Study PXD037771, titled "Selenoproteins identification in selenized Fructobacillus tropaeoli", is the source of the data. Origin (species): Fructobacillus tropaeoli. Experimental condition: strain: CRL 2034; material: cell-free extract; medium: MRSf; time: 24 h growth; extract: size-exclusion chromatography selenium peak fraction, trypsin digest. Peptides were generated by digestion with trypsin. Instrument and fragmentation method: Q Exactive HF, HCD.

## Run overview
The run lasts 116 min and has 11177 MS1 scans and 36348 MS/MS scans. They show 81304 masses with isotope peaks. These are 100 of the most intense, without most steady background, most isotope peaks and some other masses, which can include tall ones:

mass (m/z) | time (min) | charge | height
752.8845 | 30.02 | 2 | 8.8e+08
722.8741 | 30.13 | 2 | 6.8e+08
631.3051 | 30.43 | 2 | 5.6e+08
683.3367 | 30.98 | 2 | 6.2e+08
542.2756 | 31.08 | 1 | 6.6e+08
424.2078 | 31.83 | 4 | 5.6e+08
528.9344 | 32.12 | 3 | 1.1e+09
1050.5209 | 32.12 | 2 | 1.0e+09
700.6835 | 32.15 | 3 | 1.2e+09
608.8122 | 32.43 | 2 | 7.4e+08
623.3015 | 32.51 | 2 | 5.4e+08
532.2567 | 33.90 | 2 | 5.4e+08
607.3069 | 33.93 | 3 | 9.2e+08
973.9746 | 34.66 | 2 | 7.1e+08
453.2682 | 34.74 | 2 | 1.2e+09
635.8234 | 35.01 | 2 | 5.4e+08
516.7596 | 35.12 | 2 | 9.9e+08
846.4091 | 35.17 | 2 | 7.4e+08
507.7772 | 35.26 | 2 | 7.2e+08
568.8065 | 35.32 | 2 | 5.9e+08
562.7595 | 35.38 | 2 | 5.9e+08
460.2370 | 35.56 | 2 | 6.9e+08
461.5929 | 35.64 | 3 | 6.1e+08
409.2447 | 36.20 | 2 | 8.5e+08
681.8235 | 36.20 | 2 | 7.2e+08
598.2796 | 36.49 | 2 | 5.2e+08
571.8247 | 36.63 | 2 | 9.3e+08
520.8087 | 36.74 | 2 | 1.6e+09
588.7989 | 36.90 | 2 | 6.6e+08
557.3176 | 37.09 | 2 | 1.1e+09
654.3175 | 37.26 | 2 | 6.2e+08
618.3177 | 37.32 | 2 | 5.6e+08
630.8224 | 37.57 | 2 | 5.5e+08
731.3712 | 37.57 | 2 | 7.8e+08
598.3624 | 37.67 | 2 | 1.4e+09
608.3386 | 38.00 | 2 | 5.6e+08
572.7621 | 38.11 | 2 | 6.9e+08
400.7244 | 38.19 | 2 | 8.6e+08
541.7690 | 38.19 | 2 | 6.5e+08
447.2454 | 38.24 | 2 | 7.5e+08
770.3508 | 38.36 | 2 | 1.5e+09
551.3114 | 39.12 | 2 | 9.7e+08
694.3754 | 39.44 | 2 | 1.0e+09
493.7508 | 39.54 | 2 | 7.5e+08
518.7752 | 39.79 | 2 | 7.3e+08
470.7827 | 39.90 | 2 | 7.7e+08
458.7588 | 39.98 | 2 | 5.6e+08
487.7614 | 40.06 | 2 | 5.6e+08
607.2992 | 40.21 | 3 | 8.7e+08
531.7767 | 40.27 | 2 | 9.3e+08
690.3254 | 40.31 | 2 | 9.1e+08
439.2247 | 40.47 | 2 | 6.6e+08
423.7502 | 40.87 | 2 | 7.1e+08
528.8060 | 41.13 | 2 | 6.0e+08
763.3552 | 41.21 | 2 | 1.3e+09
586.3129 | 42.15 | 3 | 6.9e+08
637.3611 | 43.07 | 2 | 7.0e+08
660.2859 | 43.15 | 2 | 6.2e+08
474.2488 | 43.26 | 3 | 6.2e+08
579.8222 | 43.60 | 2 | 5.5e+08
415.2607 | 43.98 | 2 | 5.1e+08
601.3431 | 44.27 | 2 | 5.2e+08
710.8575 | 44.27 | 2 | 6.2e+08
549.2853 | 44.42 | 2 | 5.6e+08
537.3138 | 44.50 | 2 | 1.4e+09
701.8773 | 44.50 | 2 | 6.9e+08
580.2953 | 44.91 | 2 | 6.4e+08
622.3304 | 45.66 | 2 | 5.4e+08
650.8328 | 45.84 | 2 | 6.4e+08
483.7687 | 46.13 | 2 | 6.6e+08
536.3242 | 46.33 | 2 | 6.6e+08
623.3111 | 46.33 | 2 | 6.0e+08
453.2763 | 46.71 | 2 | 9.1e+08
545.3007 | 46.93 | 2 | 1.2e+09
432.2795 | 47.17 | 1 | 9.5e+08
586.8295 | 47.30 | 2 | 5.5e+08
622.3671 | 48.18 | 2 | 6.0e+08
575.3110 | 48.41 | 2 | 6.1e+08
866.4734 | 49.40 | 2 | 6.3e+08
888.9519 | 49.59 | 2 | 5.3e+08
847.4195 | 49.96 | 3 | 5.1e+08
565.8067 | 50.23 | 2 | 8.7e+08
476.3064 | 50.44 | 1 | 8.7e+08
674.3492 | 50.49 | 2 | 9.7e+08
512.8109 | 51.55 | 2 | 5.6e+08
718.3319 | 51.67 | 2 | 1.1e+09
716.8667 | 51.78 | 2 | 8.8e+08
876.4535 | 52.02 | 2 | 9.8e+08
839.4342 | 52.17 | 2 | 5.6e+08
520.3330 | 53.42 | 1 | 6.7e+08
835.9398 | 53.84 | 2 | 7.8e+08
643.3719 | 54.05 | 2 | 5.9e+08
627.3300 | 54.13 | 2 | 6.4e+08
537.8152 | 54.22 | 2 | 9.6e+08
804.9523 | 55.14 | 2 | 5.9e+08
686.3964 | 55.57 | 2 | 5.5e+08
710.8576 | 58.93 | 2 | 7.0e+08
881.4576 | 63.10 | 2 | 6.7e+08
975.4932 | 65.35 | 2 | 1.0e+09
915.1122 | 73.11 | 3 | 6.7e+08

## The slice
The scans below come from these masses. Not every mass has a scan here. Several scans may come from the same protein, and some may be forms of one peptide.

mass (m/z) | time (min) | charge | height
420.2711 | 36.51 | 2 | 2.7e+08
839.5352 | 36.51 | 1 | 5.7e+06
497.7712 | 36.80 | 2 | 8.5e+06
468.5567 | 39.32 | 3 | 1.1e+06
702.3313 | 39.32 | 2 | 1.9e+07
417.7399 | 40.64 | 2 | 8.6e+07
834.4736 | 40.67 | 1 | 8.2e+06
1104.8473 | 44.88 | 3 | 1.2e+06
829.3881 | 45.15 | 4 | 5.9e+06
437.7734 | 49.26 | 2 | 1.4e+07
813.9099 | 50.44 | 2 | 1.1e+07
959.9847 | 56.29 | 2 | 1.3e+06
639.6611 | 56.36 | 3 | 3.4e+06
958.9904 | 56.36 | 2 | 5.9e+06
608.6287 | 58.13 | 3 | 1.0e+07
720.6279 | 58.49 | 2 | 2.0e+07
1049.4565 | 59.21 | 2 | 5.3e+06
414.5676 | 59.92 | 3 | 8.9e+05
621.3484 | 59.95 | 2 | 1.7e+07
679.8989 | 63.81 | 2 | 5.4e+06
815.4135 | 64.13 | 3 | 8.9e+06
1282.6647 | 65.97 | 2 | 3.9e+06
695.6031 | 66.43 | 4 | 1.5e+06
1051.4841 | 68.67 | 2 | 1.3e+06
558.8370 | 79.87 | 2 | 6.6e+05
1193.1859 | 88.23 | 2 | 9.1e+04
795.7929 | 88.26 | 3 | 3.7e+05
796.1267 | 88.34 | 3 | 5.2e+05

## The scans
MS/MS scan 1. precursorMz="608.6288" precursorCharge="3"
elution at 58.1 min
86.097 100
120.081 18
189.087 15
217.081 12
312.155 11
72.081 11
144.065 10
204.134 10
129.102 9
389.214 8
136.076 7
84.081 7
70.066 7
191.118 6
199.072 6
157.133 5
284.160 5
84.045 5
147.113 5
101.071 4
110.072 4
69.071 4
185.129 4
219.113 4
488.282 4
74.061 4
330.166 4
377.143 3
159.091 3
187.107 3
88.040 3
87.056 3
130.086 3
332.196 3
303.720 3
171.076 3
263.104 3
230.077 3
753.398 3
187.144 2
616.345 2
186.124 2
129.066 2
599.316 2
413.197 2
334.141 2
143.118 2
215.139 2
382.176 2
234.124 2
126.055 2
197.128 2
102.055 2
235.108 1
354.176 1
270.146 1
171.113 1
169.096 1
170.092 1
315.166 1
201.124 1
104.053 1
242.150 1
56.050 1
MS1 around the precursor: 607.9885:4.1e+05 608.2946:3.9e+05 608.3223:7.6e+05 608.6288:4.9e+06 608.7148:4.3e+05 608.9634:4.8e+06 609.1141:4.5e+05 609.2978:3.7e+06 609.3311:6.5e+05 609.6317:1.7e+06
Ion assignments: 147.113: y1+ +K, 74.061: y1++, 204.134: y2+ +G, 332.196: y3+ +Q, 389.214: y4+ +G, 488.282: y5+ +V, 616.345: y6+ +Q, 753.398: y7+ +H, 217.081: b2+ +DT, 330.166: b3+ +I, 129.102: y1-H2O+, 130.086: y1-NH3+, 186.124: y2-H2O+, 187.107: y2-NH3+, 315.166: y3-NH3+, 599.316: y6-NH3+, 199.072: b2-H2O+, 312.155: b3-H2O+, 88.040: a1+, 189.087: a2+, 157.133: internal IA-CO, 185.129: internal IA, 187.144: internal TI-CO, 191.118: internal AF-CO, 197.128: internal TI-H2O, 215.139: internal TI, 219.113: internal AF, 230.077: internal DN, 235.108: internal FD-CO, 263.104: internal FD, 334.141: internal AFD, 377.143: internal FDN, 72.081: imm. V, 84.045: imm. Q-NH3, 84.081: imm. K-NH3, 86.097: imm. L/I, 87.056: imm. N, 101.071: imm. Q, 110.072: imm. H, 120.081: imm. F
Best hit: DTIAFDNFFHQVGQGK [99%]

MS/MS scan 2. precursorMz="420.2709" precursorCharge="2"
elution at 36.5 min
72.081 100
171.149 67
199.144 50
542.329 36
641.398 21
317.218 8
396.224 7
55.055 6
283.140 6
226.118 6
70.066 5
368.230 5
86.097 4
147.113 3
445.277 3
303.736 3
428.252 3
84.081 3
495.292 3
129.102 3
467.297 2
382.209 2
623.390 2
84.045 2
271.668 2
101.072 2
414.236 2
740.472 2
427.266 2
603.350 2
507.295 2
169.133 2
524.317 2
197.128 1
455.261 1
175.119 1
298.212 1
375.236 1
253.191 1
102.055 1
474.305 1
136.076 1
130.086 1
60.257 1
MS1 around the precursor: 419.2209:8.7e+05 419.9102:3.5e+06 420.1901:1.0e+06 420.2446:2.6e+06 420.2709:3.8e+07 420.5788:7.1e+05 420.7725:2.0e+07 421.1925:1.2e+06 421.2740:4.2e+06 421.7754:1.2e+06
Ion assignments: 147.113: y1+ +K, 317.218: y3+ +GL, 445.277: y4+ +Q, 542.329: y5+ +P, 271.668: y5++, 641.398: y6+ +V, 740.472: y7+ +V, 199.144: b2+ +VV, 298.212: b3+ +V, 129.102: y1-H2O+, 130.086: y1-NH3+, 427.266: y4-H2O+, 428.252: y4-NH3+, 171.149: a2+, 169.133: internal VP-CO, 197.128: internal VP, 226.118: internal PQ, 283.140: internal PQG, 382.209: internal VPQG, 396.224: internal PQGL, 70.066: imm. P, 72.081: imm. V, 84.045: imm. Q-NH3, 84.081: imm. K-NH3, 86.097: imm. L/I, 101.072: imm. Q
Best hit: VVVPQGLK [99%]

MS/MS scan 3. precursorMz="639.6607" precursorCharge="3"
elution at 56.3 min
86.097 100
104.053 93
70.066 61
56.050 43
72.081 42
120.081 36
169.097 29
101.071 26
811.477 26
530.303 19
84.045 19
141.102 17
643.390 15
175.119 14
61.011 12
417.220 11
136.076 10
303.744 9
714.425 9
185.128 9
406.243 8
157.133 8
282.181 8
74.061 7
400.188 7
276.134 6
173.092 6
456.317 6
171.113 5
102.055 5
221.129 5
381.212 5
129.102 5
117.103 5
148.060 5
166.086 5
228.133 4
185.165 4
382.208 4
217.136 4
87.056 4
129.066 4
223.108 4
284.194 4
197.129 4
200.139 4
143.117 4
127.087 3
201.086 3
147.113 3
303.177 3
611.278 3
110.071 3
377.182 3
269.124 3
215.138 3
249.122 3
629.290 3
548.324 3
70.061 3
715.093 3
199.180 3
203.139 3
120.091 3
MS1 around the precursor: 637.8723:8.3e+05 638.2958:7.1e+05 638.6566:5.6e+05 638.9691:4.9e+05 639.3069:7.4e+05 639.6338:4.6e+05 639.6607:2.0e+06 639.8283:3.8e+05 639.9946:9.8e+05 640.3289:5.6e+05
Ion assignments: 175.119: y1+ +R, 303.177: y2+ +Q, 417.220: y3+ +N, 530.303: y4+ +L, 643.390: y5+ +I, 714.425: y6+ +A, 811.477: y7+ +P, 406.243: y7++, 171.113: b2+ +LG, 629.290: b6+, 611.278: b6-H2O+, 143.117: a2+, 141.102: internal PA-CO, 157.133: internal AI-CO, 169.097: internal PA, 185.128: internal AI, 200.139: internal LN-CO, 221.129: internal TF-CO, 228.133: internal LN, 249.122: internal TF, 276.134: internal FQ, 282.181: internal PAI, 377.182: internal QTF, 70.066: imm. P, 74.061: imm. T, 84.045: imm. Q-NH3, 86.097: imm. L/I, 87.056: imm. N, 101.071: imm. Q, 104.053: imm. M, 120.081: imm. F
Best hit: LGNDQTFQAMPAILNQR [99%]

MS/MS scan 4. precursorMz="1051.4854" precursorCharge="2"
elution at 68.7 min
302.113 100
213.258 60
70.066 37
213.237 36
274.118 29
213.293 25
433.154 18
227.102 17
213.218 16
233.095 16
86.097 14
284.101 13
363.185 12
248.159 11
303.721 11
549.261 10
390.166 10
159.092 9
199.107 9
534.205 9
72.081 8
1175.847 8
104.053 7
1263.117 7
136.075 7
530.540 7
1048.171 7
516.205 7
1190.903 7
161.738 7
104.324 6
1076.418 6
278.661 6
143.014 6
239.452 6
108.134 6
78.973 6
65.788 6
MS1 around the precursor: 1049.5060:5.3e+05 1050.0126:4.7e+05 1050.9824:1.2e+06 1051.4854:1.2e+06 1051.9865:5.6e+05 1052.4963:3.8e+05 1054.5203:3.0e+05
Ion assignments: 248.159: y2+ +TK, 363.185: y3+ +D, 549.261: y4+ +W, 302.113: b2+ +DW, 433.154: b3+ +M, 534.205: b4+ +T, 284.101: b2-H2O+, 274.118: a2+, 199.107: internal TP, 227.102: internal PE, 233.095: internal MT, 390.166: internal PEY, 70.066: imm. P, 86.097: imm. L/I, 104.053: imm. M, 136.075: imm. Y, 159.092: imm. W
Best hit: DWMTPEYASISGTIWDTK at M+1 [85%]

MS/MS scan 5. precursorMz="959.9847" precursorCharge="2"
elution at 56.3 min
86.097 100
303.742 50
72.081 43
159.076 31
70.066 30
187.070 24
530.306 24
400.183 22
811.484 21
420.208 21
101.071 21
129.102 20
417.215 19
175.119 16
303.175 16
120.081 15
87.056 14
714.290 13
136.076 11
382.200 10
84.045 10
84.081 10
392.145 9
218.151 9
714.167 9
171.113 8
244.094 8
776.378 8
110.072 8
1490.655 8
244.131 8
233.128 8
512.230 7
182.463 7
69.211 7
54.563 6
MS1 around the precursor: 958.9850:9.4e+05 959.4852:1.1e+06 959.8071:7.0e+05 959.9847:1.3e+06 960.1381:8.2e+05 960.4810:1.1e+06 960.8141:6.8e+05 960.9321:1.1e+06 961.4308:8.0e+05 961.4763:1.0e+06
Ion assignments: 175.119: y1+ +R, 303.175: y2+ +Q, 417.215: y3+ +N, 530.306: y4+ +L, 811.484: y7+ +PAI, 171.113: b2+ +LG, 400.183: b4+ +ND, 244.094: internal DQ, 70.066: imm. P, 84.045: imm. Q-NH3, 86.097: imm. L/I, 87.056: imm. N, 101.071: imm. Q, 120.081: imm. F
Best hit: LGNDQTFQAMPAILNQR at M+2 [65%]; LGNDQ(deam)TFQAMPAILNQR at M+1 [10%]; LGNDQTFQ(deam)AMPAILNQR at M+1 [5%]

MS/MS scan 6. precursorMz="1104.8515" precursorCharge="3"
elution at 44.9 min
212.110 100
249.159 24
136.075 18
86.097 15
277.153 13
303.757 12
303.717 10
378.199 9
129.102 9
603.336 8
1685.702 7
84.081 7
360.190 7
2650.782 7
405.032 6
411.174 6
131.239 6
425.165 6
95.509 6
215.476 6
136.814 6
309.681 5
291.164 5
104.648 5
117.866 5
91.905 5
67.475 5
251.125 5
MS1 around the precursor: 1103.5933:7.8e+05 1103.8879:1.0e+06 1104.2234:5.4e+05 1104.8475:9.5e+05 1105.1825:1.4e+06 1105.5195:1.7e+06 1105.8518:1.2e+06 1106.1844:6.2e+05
Ion assignments: 291.164: y3+ +GSK, 277.153: b2+ +YI, 378.199: b3+ +T, 129.102: y1-H2O+, 360.190: b3-H2O+, 249.159: a2+, 84.081: imm. K-NH3, 86.097: imm. L/I, 136.075: imm. Y
Best hit: YITVSNHIPYEIDKDDQDPNFQTSNSGSK [60%]

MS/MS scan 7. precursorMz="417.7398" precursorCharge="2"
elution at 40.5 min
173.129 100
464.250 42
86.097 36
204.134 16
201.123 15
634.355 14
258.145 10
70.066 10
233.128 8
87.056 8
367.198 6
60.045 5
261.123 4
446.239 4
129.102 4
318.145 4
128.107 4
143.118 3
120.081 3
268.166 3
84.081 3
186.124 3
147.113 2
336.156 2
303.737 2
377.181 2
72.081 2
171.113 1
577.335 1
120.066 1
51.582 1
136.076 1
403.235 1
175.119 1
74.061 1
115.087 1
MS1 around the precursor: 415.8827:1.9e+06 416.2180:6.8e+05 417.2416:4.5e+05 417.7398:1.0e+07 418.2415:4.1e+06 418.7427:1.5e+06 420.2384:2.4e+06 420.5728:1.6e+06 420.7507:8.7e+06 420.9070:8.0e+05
Ion assignments: 147.113: y1+ +K, 204.134: y2+ +G, 367.198: y3+ +Y, 464.250: y4+ +P, 577.335: y5+ +L, 634.355: y6+ +G, 201.123: b2+ +SL, 258.145: b3+ +G, 129.102: y1-H2O+, 186.124: y2-H2O+, 446.239: y4-H2O+, 60.045: a1+, 173.129: a2+, 143.118: internal LG-CO, 171.113: internal LG, 233.128: internal PY-CO, 261.123: internal PY, 268.166: internal GLP, 318.145: internal PYG, 70.066: imm. P, 84.081: imm. K-NH3, 86.097: imm. L/I, 136.076: imm. Y
Best hit: SLGLPYGK [99%]

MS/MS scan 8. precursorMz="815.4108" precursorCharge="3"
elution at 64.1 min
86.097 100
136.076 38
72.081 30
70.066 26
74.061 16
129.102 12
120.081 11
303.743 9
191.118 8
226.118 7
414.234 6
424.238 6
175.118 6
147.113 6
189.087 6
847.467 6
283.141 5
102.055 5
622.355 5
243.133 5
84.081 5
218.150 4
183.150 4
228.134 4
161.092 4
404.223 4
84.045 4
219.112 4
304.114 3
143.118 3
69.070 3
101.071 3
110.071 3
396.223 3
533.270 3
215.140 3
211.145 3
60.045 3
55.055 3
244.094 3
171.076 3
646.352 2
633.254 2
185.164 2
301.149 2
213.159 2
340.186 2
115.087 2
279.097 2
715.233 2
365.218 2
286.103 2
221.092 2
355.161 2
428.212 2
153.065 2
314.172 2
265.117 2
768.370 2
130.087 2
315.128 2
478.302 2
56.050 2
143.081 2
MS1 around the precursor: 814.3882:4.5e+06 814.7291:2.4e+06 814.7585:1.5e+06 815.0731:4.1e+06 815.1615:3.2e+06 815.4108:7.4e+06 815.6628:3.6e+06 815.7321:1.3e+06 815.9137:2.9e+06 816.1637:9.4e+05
Ion assignments: 147.113: y1+ +K, 74.061: y1++, 218.150: y2+ +A, 365.218: y3+ +F, 478.302: y4+ +L, 622.355: y6+ +GS, 847.467: y8+ +PQ, 424.238: y8++, 189.087: b2+ +TS, 304.114: b3+ +D, 129.102: y1-H2O+, 130.087: y1-NH3+, 171.076: b2-H2O+, 286.103: b3-H2O+, 161.092: a2+, 183.150: internal LP-CO, 191.118: internal FA-CO, 211.145: internal LP, 215.140: internal LE-CO, 219.112: internal FA, 221.092: internal YG, 226.118: internal PQ, 228.134: internal NL, 243.133: internal LE, 244.094: internal EN, 265.117: internal TY, 283.141: internal PQG, 315.128: internal AEN, 396.223: internal GLPQ, 428.212: internal AENL, 60.045: imm. S, 70.066: imm. P, 84.045: imm. E-H2O, 84.081: imm. K-NH3, 86.097: imm. L/I, 101.071: imm. Q, 102.055: imm. E, 120.081: imm. F, 136.076: imm. Y
Best hit: TSDAENLLETSTYGLPQGSLFAK at M+2 [85%]

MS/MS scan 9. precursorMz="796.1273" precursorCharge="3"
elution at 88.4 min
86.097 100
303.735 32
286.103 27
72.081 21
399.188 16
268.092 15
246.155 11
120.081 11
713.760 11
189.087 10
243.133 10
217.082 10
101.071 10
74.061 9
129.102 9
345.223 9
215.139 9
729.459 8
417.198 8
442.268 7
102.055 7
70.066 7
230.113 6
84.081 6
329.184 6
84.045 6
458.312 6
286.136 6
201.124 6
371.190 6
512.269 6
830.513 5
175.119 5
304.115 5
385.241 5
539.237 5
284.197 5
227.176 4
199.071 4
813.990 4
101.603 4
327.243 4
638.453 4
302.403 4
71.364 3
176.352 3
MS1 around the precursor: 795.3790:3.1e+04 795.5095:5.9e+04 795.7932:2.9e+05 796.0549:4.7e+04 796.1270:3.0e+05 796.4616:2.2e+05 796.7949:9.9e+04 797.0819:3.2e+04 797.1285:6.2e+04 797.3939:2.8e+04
Ion assignments: 175.119: y1+ +R, 246.155: y2+ +A, 345.223: y3+ +V, 458.312: y4+ +I, 729.459: y7+ +GTL, 830.513: y8+ +T, 217.082: b2+ +DT, 304.115: b3+ +S, 417.198: b4+ +I, 199.071: b2-H2O+, 286.103: b3-H2O+, 399.188: b4-H2O+, 512.269: b5-H2O+, 189.087: a2+, 201.124: internal SI, 215.139: internal LT, 227.176: internal IL, 230.113: internal TQ, 243.133: internal LE, 284.197: internal IGI, 329.184: internal SAIG, 72.081: imm. V, 74.061: imm. T, 84.045: imm. E-H2O, 86.097: imm. L/I, 101.071: imm. Q, 102.055: imm. E
Best hit: DTSILSAIGILELTQTGTLIVAR at M+1 [90%]

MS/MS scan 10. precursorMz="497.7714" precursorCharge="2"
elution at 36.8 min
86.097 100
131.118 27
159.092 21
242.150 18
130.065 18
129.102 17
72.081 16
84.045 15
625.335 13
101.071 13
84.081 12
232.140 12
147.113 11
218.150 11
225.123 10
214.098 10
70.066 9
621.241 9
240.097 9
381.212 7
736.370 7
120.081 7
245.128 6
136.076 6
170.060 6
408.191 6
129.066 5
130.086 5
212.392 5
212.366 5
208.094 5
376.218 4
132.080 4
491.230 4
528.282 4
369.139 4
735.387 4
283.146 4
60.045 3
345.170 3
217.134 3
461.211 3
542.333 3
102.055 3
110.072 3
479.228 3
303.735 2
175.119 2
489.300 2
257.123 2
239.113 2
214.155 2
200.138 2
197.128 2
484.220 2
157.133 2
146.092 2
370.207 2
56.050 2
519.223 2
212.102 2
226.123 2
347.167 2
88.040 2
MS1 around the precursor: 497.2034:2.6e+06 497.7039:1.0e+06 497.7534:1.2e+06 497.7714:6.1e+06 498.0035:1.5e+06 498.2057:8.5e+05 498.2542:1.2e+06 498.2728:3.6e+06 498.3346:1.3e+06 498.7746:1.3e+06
Ion assignments: 147.113: y1+ +K, 218.150: y2+ +A, 381.212: y3+ +Y, 528.282: y4+ +F, 625.335: y5+ +P, 242.150: b2+ +LQ, 370.207: b3+ +Q, 129.102: y1-H2O+, 130.086: y1-NH3+, 200.138: y2-H2O+, 736.370: y6-NH3+, 225.123: b2-NH3+, 214.155: a2+, 217.134: internal PF-CO, 245.128: internal PF, 257.123: internal QQ, 408.191: internal PFY, 479.228: internal PFYA, 70.066: imm. P, 84.045: imm. Q-NH3, 84.081: imm. K-NH3, 86.097: imm. L/I, 101.071: imm. Q, 120.081: imm. F, 136.076: imm. Y
Best hit: LQQPFYAK [99%]

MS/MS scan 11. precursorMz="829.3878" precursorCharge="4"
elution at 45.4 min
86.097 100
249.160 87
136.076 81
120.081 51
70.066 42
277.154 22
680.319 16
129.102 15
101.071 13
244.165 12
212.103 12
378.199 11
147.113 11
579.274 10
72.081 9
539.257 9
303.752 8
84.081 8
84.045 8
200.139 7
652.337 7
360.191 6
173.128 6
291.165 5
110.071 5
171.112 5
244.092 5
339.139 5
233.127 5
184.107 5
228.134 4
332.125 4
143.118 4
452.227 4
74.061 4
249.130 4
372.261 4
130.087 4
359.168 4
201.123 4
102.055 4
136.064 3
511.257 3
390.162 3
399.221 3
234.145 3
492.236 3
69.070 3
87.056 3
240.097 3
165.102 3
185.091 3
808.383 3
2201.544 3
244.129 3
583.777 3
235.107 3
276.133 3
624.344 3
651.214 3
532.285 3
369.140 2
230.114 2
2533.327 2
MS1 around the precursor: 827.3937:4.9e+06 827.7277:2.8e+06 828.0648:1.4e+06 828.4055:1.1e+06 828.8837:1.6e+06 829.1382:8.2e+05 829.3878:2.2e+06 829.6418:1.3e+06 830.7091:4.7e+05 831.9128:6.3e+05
Ion assignments: 147.113: y1+ +K, 74.061: y1++, 234.145: y2+ +S, 291.165: y3+ +G, 492.236: y5+ +NS, 579.274: y6+ +S, 680.319: y7+ +T, 808.383: y8+ +Q, 583.777: y11++ +PNF, 277.154: b2+ +YI, 378.199: b3+ +T, 129.102: y1-H2O+, 130.087: y1-NH3+, 360.191: b3-H2O+, 249.160: a2+, 173.128: internal TV-CO, 184.107: internal PN-CO, 201.123: internal TV, 212.103: internal PN, 230.114: internal QT, 244.092: internal DQ, 244.129: internal DK, 276.133: internal FQ, 339.139: internal SNH, 359.168: internal PNF, 390.162: internal TSNS, 452.227: internal SNHI, 70.066: imm. P, 72.081: imm. V, 84.045: imm. E-H2O, 84.081: imm. K-NH3, 86.097: imm. L/I, 87.056: imm. N, 101.071: imm. Q, 102.055: imm. E, 110.071: imm. H, 120.081: imm. F, 136.076: imm. Y
Best hit: YITVSNHIPYEIDKDDQDPNFQTSNSGSK at M+2 [70%]; YITVSN(deam)HIPYEIDKDDQDPNFQTSNSGSK at M+1 [15%]

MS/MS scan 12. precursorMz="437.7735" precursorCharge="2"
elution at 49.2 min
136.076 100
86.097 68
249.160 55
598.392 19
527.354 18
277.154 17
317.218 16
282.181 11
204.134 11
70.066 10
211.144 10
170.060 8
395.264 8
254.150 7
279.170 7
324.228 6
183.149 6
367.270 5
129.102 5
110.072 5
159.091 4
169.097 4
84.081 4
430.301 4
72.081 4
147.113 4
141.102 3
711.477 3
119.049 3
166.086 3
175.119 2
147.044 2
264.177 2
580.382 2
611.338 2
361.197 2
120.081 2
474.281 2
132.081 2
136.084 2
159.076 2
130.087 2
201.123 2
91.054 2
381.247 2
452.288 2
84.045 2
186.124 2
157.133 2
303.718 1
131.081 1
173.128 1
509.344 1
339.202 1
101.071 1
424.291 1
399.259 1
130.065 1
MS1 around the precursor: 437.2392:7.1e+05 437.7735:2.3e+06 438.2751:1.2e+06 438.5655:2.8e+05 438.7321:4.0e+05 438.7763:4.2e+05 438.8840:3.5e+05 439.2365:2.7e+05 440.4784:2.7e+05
Ion assignments: 147.113: y1+ +K, 204.134: y2+ +G, 317.218: y3+ +L, 430.301: y4+ +L, 527.354: y5+ +P, 264.177: y5++, 598.392: y6+ +A, 711.477: y7+ +L, 277.154: b2+ +YL, 129.102: y1-H2O+, 130.087: y1-NH3+, 186.124: y2-H2O+, 249.160: a2+, 141.102: internal AP-CO, 169.097: internal AP, 183.149: internal PL-CO, 211.144: internal PL, 282.181: internal LAP, 324.228: internal PLL, 381.247: internal PLLG, 395.264: internal LAPL, 70.066: imm. P, 84.081: imm. K-NH3, 86.097: imm. L/I, 136.076: imm. Y
Best hit: YLAPLLGK [99%]

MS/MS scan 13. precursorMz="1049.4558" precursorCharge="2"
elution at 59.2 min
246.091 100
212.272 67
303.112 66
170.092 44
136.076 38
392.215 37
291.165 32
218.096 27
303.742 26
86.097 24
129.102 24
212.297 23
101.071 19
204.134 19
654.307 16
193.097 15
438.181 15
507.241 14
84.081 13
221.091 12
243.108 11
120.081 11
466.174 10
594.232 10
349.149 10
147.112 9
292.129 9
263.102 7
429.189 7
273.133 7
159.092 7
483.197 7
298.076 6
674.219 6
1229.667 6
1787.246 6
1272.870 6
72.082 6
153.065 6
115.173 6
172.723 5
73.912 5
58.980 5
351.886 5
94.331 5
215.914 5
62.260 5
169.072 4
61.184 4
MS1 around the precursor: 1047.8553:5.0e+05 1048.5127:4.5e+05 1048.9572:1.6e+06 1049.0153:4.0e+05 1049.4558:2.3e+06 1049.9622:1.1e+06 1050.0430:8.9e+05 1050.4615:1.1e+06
Ion assignments: 147.112: y1+ +K, 204.134: y2+ +G, 291.165: y3+ +S, 392.215: y4+ +T, 507.241: y5+ +D, 654.307: y6+ +F, 246.091: b2+ +NM, 303.112: b3+ +G, 466.174: b4+ +Y, 594.232: b5+ +Q, 129.102: y1-H2O+, 218.096: a2+, 438.181: a4+, 193.097: internal GY-CO, 221.091: internal GY, 243.108: internal QN, 263.102: internal FD, 292.129: internal YQ, 349.149: internal GYQ, 429.189: internal QNW, 84.081: imm. K-NH3, 86.097: imm. L/I, 101.071: imm. Q, 120.081: imm. F, 136.076: imm. Y, 159.092: imm. W
Best hit: NMGYQNWISGEYFDTSGK at M+1 [98%]

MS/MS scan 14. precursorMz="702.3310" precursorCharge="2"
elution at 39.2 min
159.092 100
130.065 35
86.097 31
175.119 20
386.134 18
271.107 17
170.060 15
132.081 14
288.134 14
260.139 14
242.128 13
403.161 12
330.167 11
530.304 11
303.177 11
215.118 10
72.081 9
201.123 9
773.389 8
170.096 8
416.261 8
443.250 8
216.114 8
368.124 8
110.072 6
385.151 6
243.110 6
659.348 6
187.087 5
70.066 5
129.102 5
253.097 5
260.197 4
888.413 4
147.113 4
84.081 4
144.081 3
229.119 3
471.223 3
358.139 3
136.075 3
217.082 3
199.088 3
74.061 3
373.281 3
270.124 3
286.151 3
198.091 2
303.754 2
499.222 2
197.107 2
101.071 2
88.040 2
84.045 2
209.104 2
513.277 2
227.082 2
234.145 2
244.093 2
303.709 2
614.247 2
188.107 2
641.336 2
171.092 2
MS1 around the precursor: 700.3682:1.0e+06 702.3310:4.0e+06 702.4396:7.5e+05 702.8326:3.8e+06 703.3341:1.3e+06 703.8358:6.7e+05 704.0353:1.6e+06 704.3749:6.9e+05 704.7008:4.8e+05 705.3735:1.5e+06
Ion assignments: 175.119: y1+ +R, 303.177: y2+ +Q, 416.261: y3+ +L, 530.304: y4+ +N, 659.348: y5+ +E, 773.389: y6+ +N, 888.413: y7+ +D, 288.134: b2+ +WT, 403.161: b3+ +D, 286.151: y2-NH3+, 513.277: y4-NH3+, 641.336: y5-H2O+, 270.124: b2-H2O+, 385.151: b3-H2O+, 260.139: a2+, 201.123: internal DL-CO, 217.082: internal TD, 229.119: internal DL, 244.093: internal NE, 330.167: internal TDL, 358.139: internal NEN, 471.223: internal NENL, 74.061: imm. T, 84.045: imm. E-H2O, 86.097: imm. L/I, 88.040: imm. D, 101.071: imm. Q, 159.092: imm. W
Best hit: WTDLDNENLQR [99%]

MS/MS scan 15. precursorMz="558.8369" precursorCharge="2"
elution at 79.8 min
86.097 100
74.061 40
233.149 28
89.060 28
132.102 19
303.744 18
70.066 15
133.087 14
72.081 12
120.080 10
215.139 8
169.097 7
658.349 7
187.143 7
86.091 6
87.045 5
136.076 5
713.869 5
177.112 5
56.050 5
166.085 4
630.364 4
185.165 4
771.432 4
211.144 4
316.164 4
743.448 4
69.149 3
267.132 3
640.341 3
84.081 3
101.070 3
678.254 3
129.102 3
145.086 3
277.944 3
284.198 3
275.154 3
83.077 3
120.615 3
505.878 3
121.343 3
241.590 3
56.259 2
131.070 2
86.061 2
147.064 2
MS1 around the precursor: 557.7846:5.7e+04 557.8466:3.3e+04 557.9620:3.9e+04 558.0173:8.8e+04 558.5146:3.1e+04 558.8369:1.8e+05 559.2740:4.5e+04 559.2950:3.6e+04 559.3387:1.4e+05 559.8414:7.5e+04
Ion assignments: 132.102: y1+ +L, 233.149: y2+ +T, 211.144: b2+ +IP, 658.349: b7+, 771.432: b8+ +L, 215.139: y2-H2O+, 640.341: b7-H2O+, 630.364: a7+, 743.448: a8+, 169.097: internal PA, 284.198: internal GLL, 316.164: internal PAF, 70.066: imm. P, 74.061: imm. T, 86.097: imm. L/I, 120.080: imm. F
Best hit: IPAFTAGLLTL [99%]

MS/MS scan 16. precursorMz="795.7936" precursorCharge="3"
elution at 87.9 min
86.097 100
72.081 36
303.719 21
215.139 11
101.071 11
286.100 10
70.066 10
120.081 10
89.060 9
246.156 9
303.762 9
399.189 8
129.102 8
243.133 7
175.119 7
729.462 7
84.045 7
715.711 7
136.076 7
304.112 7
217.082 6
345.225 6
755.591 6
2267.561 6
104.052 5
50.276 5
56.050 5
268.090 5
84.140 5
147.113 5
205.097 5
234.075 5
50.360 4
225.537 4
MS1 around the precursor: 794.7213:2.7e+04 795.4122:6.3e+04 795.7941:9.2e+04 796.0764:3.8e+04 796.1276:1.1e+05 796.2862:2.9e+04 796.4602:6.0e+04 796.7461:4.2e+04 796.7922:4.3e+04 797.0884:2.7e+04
Ion assignments: 175.119: y1+ +R, 246.156: y2+ +A, 345.225: y3+ +V, 729.462: y7+, 217.082: b2+ +DT, 304.112: b3+ +S, 286.100: b3-H2O+, 399.189: b4-H2O+, 215.139: internal LT, 243.133: internal LE, 72.081: imm. V, 84.045: imm. E-H2O, 86.097: imm. L/I, 101.071: imm. Q
Best hit: DTSILSAIGILELTQTGTLIVAR [90%]

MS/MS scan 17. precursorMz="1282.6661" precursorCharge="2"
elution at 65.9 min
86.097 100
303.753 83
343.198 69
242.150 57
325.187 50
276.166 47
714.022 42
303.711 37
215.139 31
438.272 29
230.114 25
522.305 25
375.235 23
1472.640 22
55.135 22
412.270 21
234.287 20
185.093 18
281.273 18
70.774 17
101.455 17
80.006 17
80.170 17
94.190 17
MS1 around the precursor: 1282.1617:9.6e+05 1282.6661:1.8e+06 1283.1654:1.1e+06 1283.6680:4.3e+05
Ion assignments: -
Best hit: not identified

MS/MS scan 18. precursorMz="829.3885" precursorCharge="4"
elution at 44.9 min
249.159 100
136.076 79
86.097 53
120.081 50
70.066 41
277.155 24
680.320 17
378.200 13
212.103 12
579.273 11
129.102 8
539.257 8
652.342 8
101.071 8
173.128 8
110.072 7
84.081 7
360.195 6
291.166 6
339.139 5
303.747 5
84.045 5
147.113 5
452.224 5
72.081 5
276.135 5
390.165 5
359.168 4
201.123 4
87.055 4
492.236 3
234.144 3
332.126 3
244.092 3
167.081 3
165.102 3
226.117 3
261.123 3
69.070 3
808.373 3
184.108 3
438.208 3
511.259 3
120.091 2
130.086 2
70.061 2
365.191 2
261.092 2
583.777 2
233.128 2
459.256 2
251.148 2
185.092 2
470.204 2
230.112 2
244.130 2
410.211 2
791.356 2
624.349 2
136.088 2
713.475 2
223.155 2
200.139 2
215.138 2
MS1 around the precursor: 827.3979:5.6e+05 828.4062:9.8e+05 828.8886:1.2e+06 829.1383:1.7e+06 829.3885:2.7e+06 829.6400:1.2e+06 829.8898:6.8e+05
Ion assignments: 147.113: y1+ +K, 234.144: y2+ +S, 291.166: y3+ +G, 492.236: y5+ +NS, 579.273: y6+ +S, 680.320: y7+ +T, 808.373: y8+ +Q, 583.777: y11++ +PNF, 277.155: b2+ +YI, 378.200: b3+ +T, 129.102: y1-H2O+, 130.086: y1-NH3+, 791.356: y8-NH3+, 360.195: b3-H2O+, 459.256: b4-H2O+, 249.159: a2+, 173.128: internal TV-CO, 184.108: internal PN-CO, 201.123: internal TV, 212.103: internal PN, 215.138: internal IT, 223.155: internal HI-CO, 230.112: internal QT, 233.128: internal PY-CO, 244.092: internal DQ, 244.130: internal DK, 251.148: internal HI, 261.123: internal PY, 276.135: internal FQ, 339.139: internal SNH, 359.168: internal PNF, 365.191: internal NHI, 390.165: internal PYE, 438.208: internal VSNH, 452.224: internal SNHI, 70.066: imm. P, 72.081: imm. V, 84.045: imm. E-H2O, 84.081: imm. K-NH3, 86.097: imm. L/I, 87.055: imm. N, 101.071: imm. Q, 110.072: imm. H, 120.081: imm. F, 136.076: imm. Y
Best hit: YITVSNHIPYEIDKDDQDPNFQTSNSGSK at M+2 [85%]

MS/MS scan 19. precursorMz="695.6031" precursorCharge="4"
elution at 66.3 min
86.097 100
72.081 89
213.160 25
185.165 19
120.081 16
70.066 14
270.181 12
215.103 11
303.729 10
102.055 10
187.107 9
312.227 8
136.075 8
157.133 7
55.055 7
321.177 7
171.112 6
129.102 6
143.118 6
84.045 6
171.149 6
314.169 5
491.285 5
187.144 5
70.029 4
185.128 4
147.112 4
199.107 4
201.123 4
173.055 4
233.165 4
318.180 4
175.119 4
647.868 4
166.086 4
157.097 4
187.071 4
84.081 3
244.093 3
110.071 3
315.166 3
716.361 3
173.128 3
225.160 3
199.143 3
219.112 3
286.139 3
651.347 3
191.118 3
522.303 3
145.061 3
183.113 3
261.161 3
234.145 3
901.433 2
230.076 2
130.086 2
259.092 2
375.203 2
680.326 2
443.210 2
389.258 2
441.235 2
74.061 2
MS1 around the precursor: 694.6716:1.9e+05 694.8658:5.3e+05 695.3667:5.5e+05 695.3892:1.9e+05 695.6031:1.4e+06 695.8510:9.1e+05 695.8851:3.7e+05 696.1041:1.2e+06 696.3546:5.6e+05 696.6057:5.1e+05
Ion assignments: 147.112: y1+ +K, 74.061: y1++, 234.145: y2+ +S, 321.177: y3+ +S, 491.285: y5+ +GI, 647.868: y12++, 173.055: b2+ +N(deam)G, 230.076: b3+ +G, 129.102: y1-H2O+, 130.086: y1-NH3+, 145.061: a2+, 143.118: internal GI-CO, 171.112: internal GI, 173.128: internal IS-CO, 183.113: internal IS-H2O, 187.071: internal GE, 187.107: internal VD-CO, 199.107: internal PT, 201.123: internal IS, 215.103: internal VD, 244.093: internal GGE, 286.139: internal GEV, 314.169: internal VDV, 441.235: internal PTIE, 443.210: internal EVDV, 70.066: imm. P, 72.081: imm. V, 84.045: imm. E-H2O, 84.081: imm. K-NH3, 86.097: imm. L/I, 102.055: imm. E, 110.071: imm. H, 136.075: imm. Y
Best hit: N(deam)GGINHTYGGEVDVAPTIEHLLGISSK [70%]

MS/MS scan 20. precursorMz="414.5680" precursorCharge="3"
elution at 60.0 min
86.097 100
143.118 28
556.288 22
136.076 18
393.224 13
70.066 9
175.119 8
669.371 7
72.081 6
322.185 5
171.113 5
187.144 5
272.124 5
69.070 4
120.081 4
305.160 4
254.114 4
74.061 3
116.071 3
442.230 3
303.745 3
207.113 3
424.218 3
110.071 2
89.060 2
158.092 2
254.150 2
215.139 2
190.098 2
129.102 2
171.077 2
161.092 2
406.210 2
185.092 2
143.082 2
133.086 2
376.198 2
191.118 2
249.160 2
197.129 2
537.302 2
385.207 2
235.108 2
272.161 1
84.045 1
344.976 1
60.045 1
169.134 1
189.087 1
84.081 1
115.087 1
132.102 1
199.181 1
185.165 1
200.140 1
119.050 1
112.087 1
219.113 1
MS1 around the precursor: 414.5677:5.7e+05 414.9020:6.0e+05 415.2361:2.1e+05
Ion assignments: 175.119: y1+ +R, 322.185: y2+ +F, 393.224: y3+ +A, 556.288: y4+ +Y, 669.371: y5+ +I, 171.113: b2+ +GL, 158.092: y1-NH3+, 305.160: y2-NH3+, 376.198: y3-NH3+, 442.230: b5-H2O+, 143.118: a2+, 161.092: internal ST-CO, 171.077: internal ST-H2O, 187.144: internal TI-CO, 189.087: internal ST, 191.118: internal AF-CO, 197.129: internal TI-H2O, 207.113: internal YA-CO, 215.139: internal TI, 219.113: internal AF, 235.108: internal YA, 60.045: imm. S, 74.061: imm. T, 86.097: imm. L/I, 112.087: imm. R-NH3, 120.081: imm. F, 136.076: imm. Y
Best hit: GLSTTIIYAFR [98%]

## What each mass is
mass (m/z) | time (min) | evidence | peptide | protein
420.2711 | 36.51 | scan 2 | VVVPQGLK | glnPH2
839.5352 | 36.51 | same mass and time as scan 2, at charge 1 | VVVPQGLK | glnPH2
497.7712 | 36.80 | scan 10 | LQQPFYAK | AlkP superfamily (MdoB) (A0ABM9N1F3)
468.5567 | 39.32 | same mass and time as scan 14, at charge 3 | WTDLDNENLQR | AlkP superfamily (MdoB) (A0ABM9N1F3)
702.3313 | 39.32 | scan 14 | WTDLDNENLQR | AlkP superfamily (MdoB) (A0ABM9N1F3)
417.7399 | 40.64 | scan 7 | SLGLPYGK | glnPH2
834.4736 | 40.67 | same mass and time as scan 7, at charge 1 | SLGLPYGK | glnPH2
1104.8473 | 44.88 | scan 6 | YITVSNHIPYEIDKDDQDPNFQTSNSGSK (uncertain) | AlkP superfamily (MdoB) (A0ABM9N1F3), if the peptide is right
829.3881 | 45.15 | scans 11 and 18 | YITVSNHIPYEIDKDDQDPNFQTSNSGSK at M+2 | AlkP superfamily (MdoB) (A0ABM9N1F3)
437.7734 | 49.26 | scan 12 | YLAPLLGK | AlkP superfamily (MdoB) (A0ABM9N1F3)
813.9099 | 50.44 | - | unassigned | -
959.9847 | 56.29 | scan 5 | LGNDQTFQAMPAILNQR at M+2 (uncertain) | AlkP superfamily (MdoB) (A0ABM9N1F3)
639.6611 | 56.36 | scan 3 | LGNDQTFQAMPAILNQR | AlkP superfamily (MdoB) (A0ABM9N1F3)
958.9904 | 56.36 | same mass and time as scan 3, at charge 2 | LGNDQTFQAMPAILNQR | AlkP superfamily (MdoB) (A0ABM9N1F3)
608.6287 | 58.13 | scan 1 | DTIAFDNFFHQVGQGK | AlkP superfamily (MdoB) (A0ABM9N1F3)
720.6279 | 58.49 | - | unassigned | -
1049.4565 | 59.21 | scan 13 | NMGYQNWISGEYFDTSGK at M+1 | AlkP superfamily (MdoB) (A0ABM9N1F3)
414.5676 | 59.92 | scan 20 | GLSTTIIYAFR | glnPH2
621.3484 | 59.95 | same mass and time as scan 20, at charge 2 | GLSTTIIYAFR | glnPH2
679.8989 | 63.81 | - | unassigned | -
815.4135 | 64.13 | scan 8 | TSDAENLLETSTYGLPQGSLFAK at M+2 | AlkP superfamily (MdoB) (A0ABM9N1F3)
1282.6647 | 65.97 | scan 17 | unassigned | -
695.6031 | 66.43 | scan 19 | N(deam)GGINHTYGGEVDVAPTIEHLLGISSK (uncertain) | AlkP superfamily (MdoB) (A0ABM9N1F3), if the peptide is right
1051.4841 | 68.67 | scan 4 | DWMTPEYASISGTIWDTK at M+1 | AlkP superfamily (MdoB) (A0ABM9N1F3)
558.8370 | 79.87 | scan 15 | IPAFTAGLLTL | glnPH2
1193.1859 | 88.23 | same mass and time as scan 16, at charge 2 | DTSILSAIGILELTQTGTLIVAR | glnPH2
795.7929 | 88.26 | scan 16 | DTSILSAIGILELTQTGTLIVAR | glnPH2
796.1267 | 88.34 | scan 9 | DTSILSAIGILELTQTGTLIVAR at M+1 | glnPH2

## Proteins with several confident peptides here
- Scans 1, 3, 4, 5, 8, 10, 11, 12, 13, 14 and 18: 9 peptides of AlkP superfamily (MdoB) (R53137_KAKDMLNK_01508, A0ABM9N1F3). These scans cover residues 302-357, 381-398, 421-457, 507-514, 519-529 and 591-608 of its 740 residues. Scans 6 and 19 may belong here too.
- Scans 2, 7, 9, 15, 16 and 20: 5 peptides of Glutamine-binding protein/glutamine transport system permease (glnPH2, A0A3F3H406). These scans cover residues 318-328, 351-361, 390-397, 402-409 and 425-447 of its 481 residues.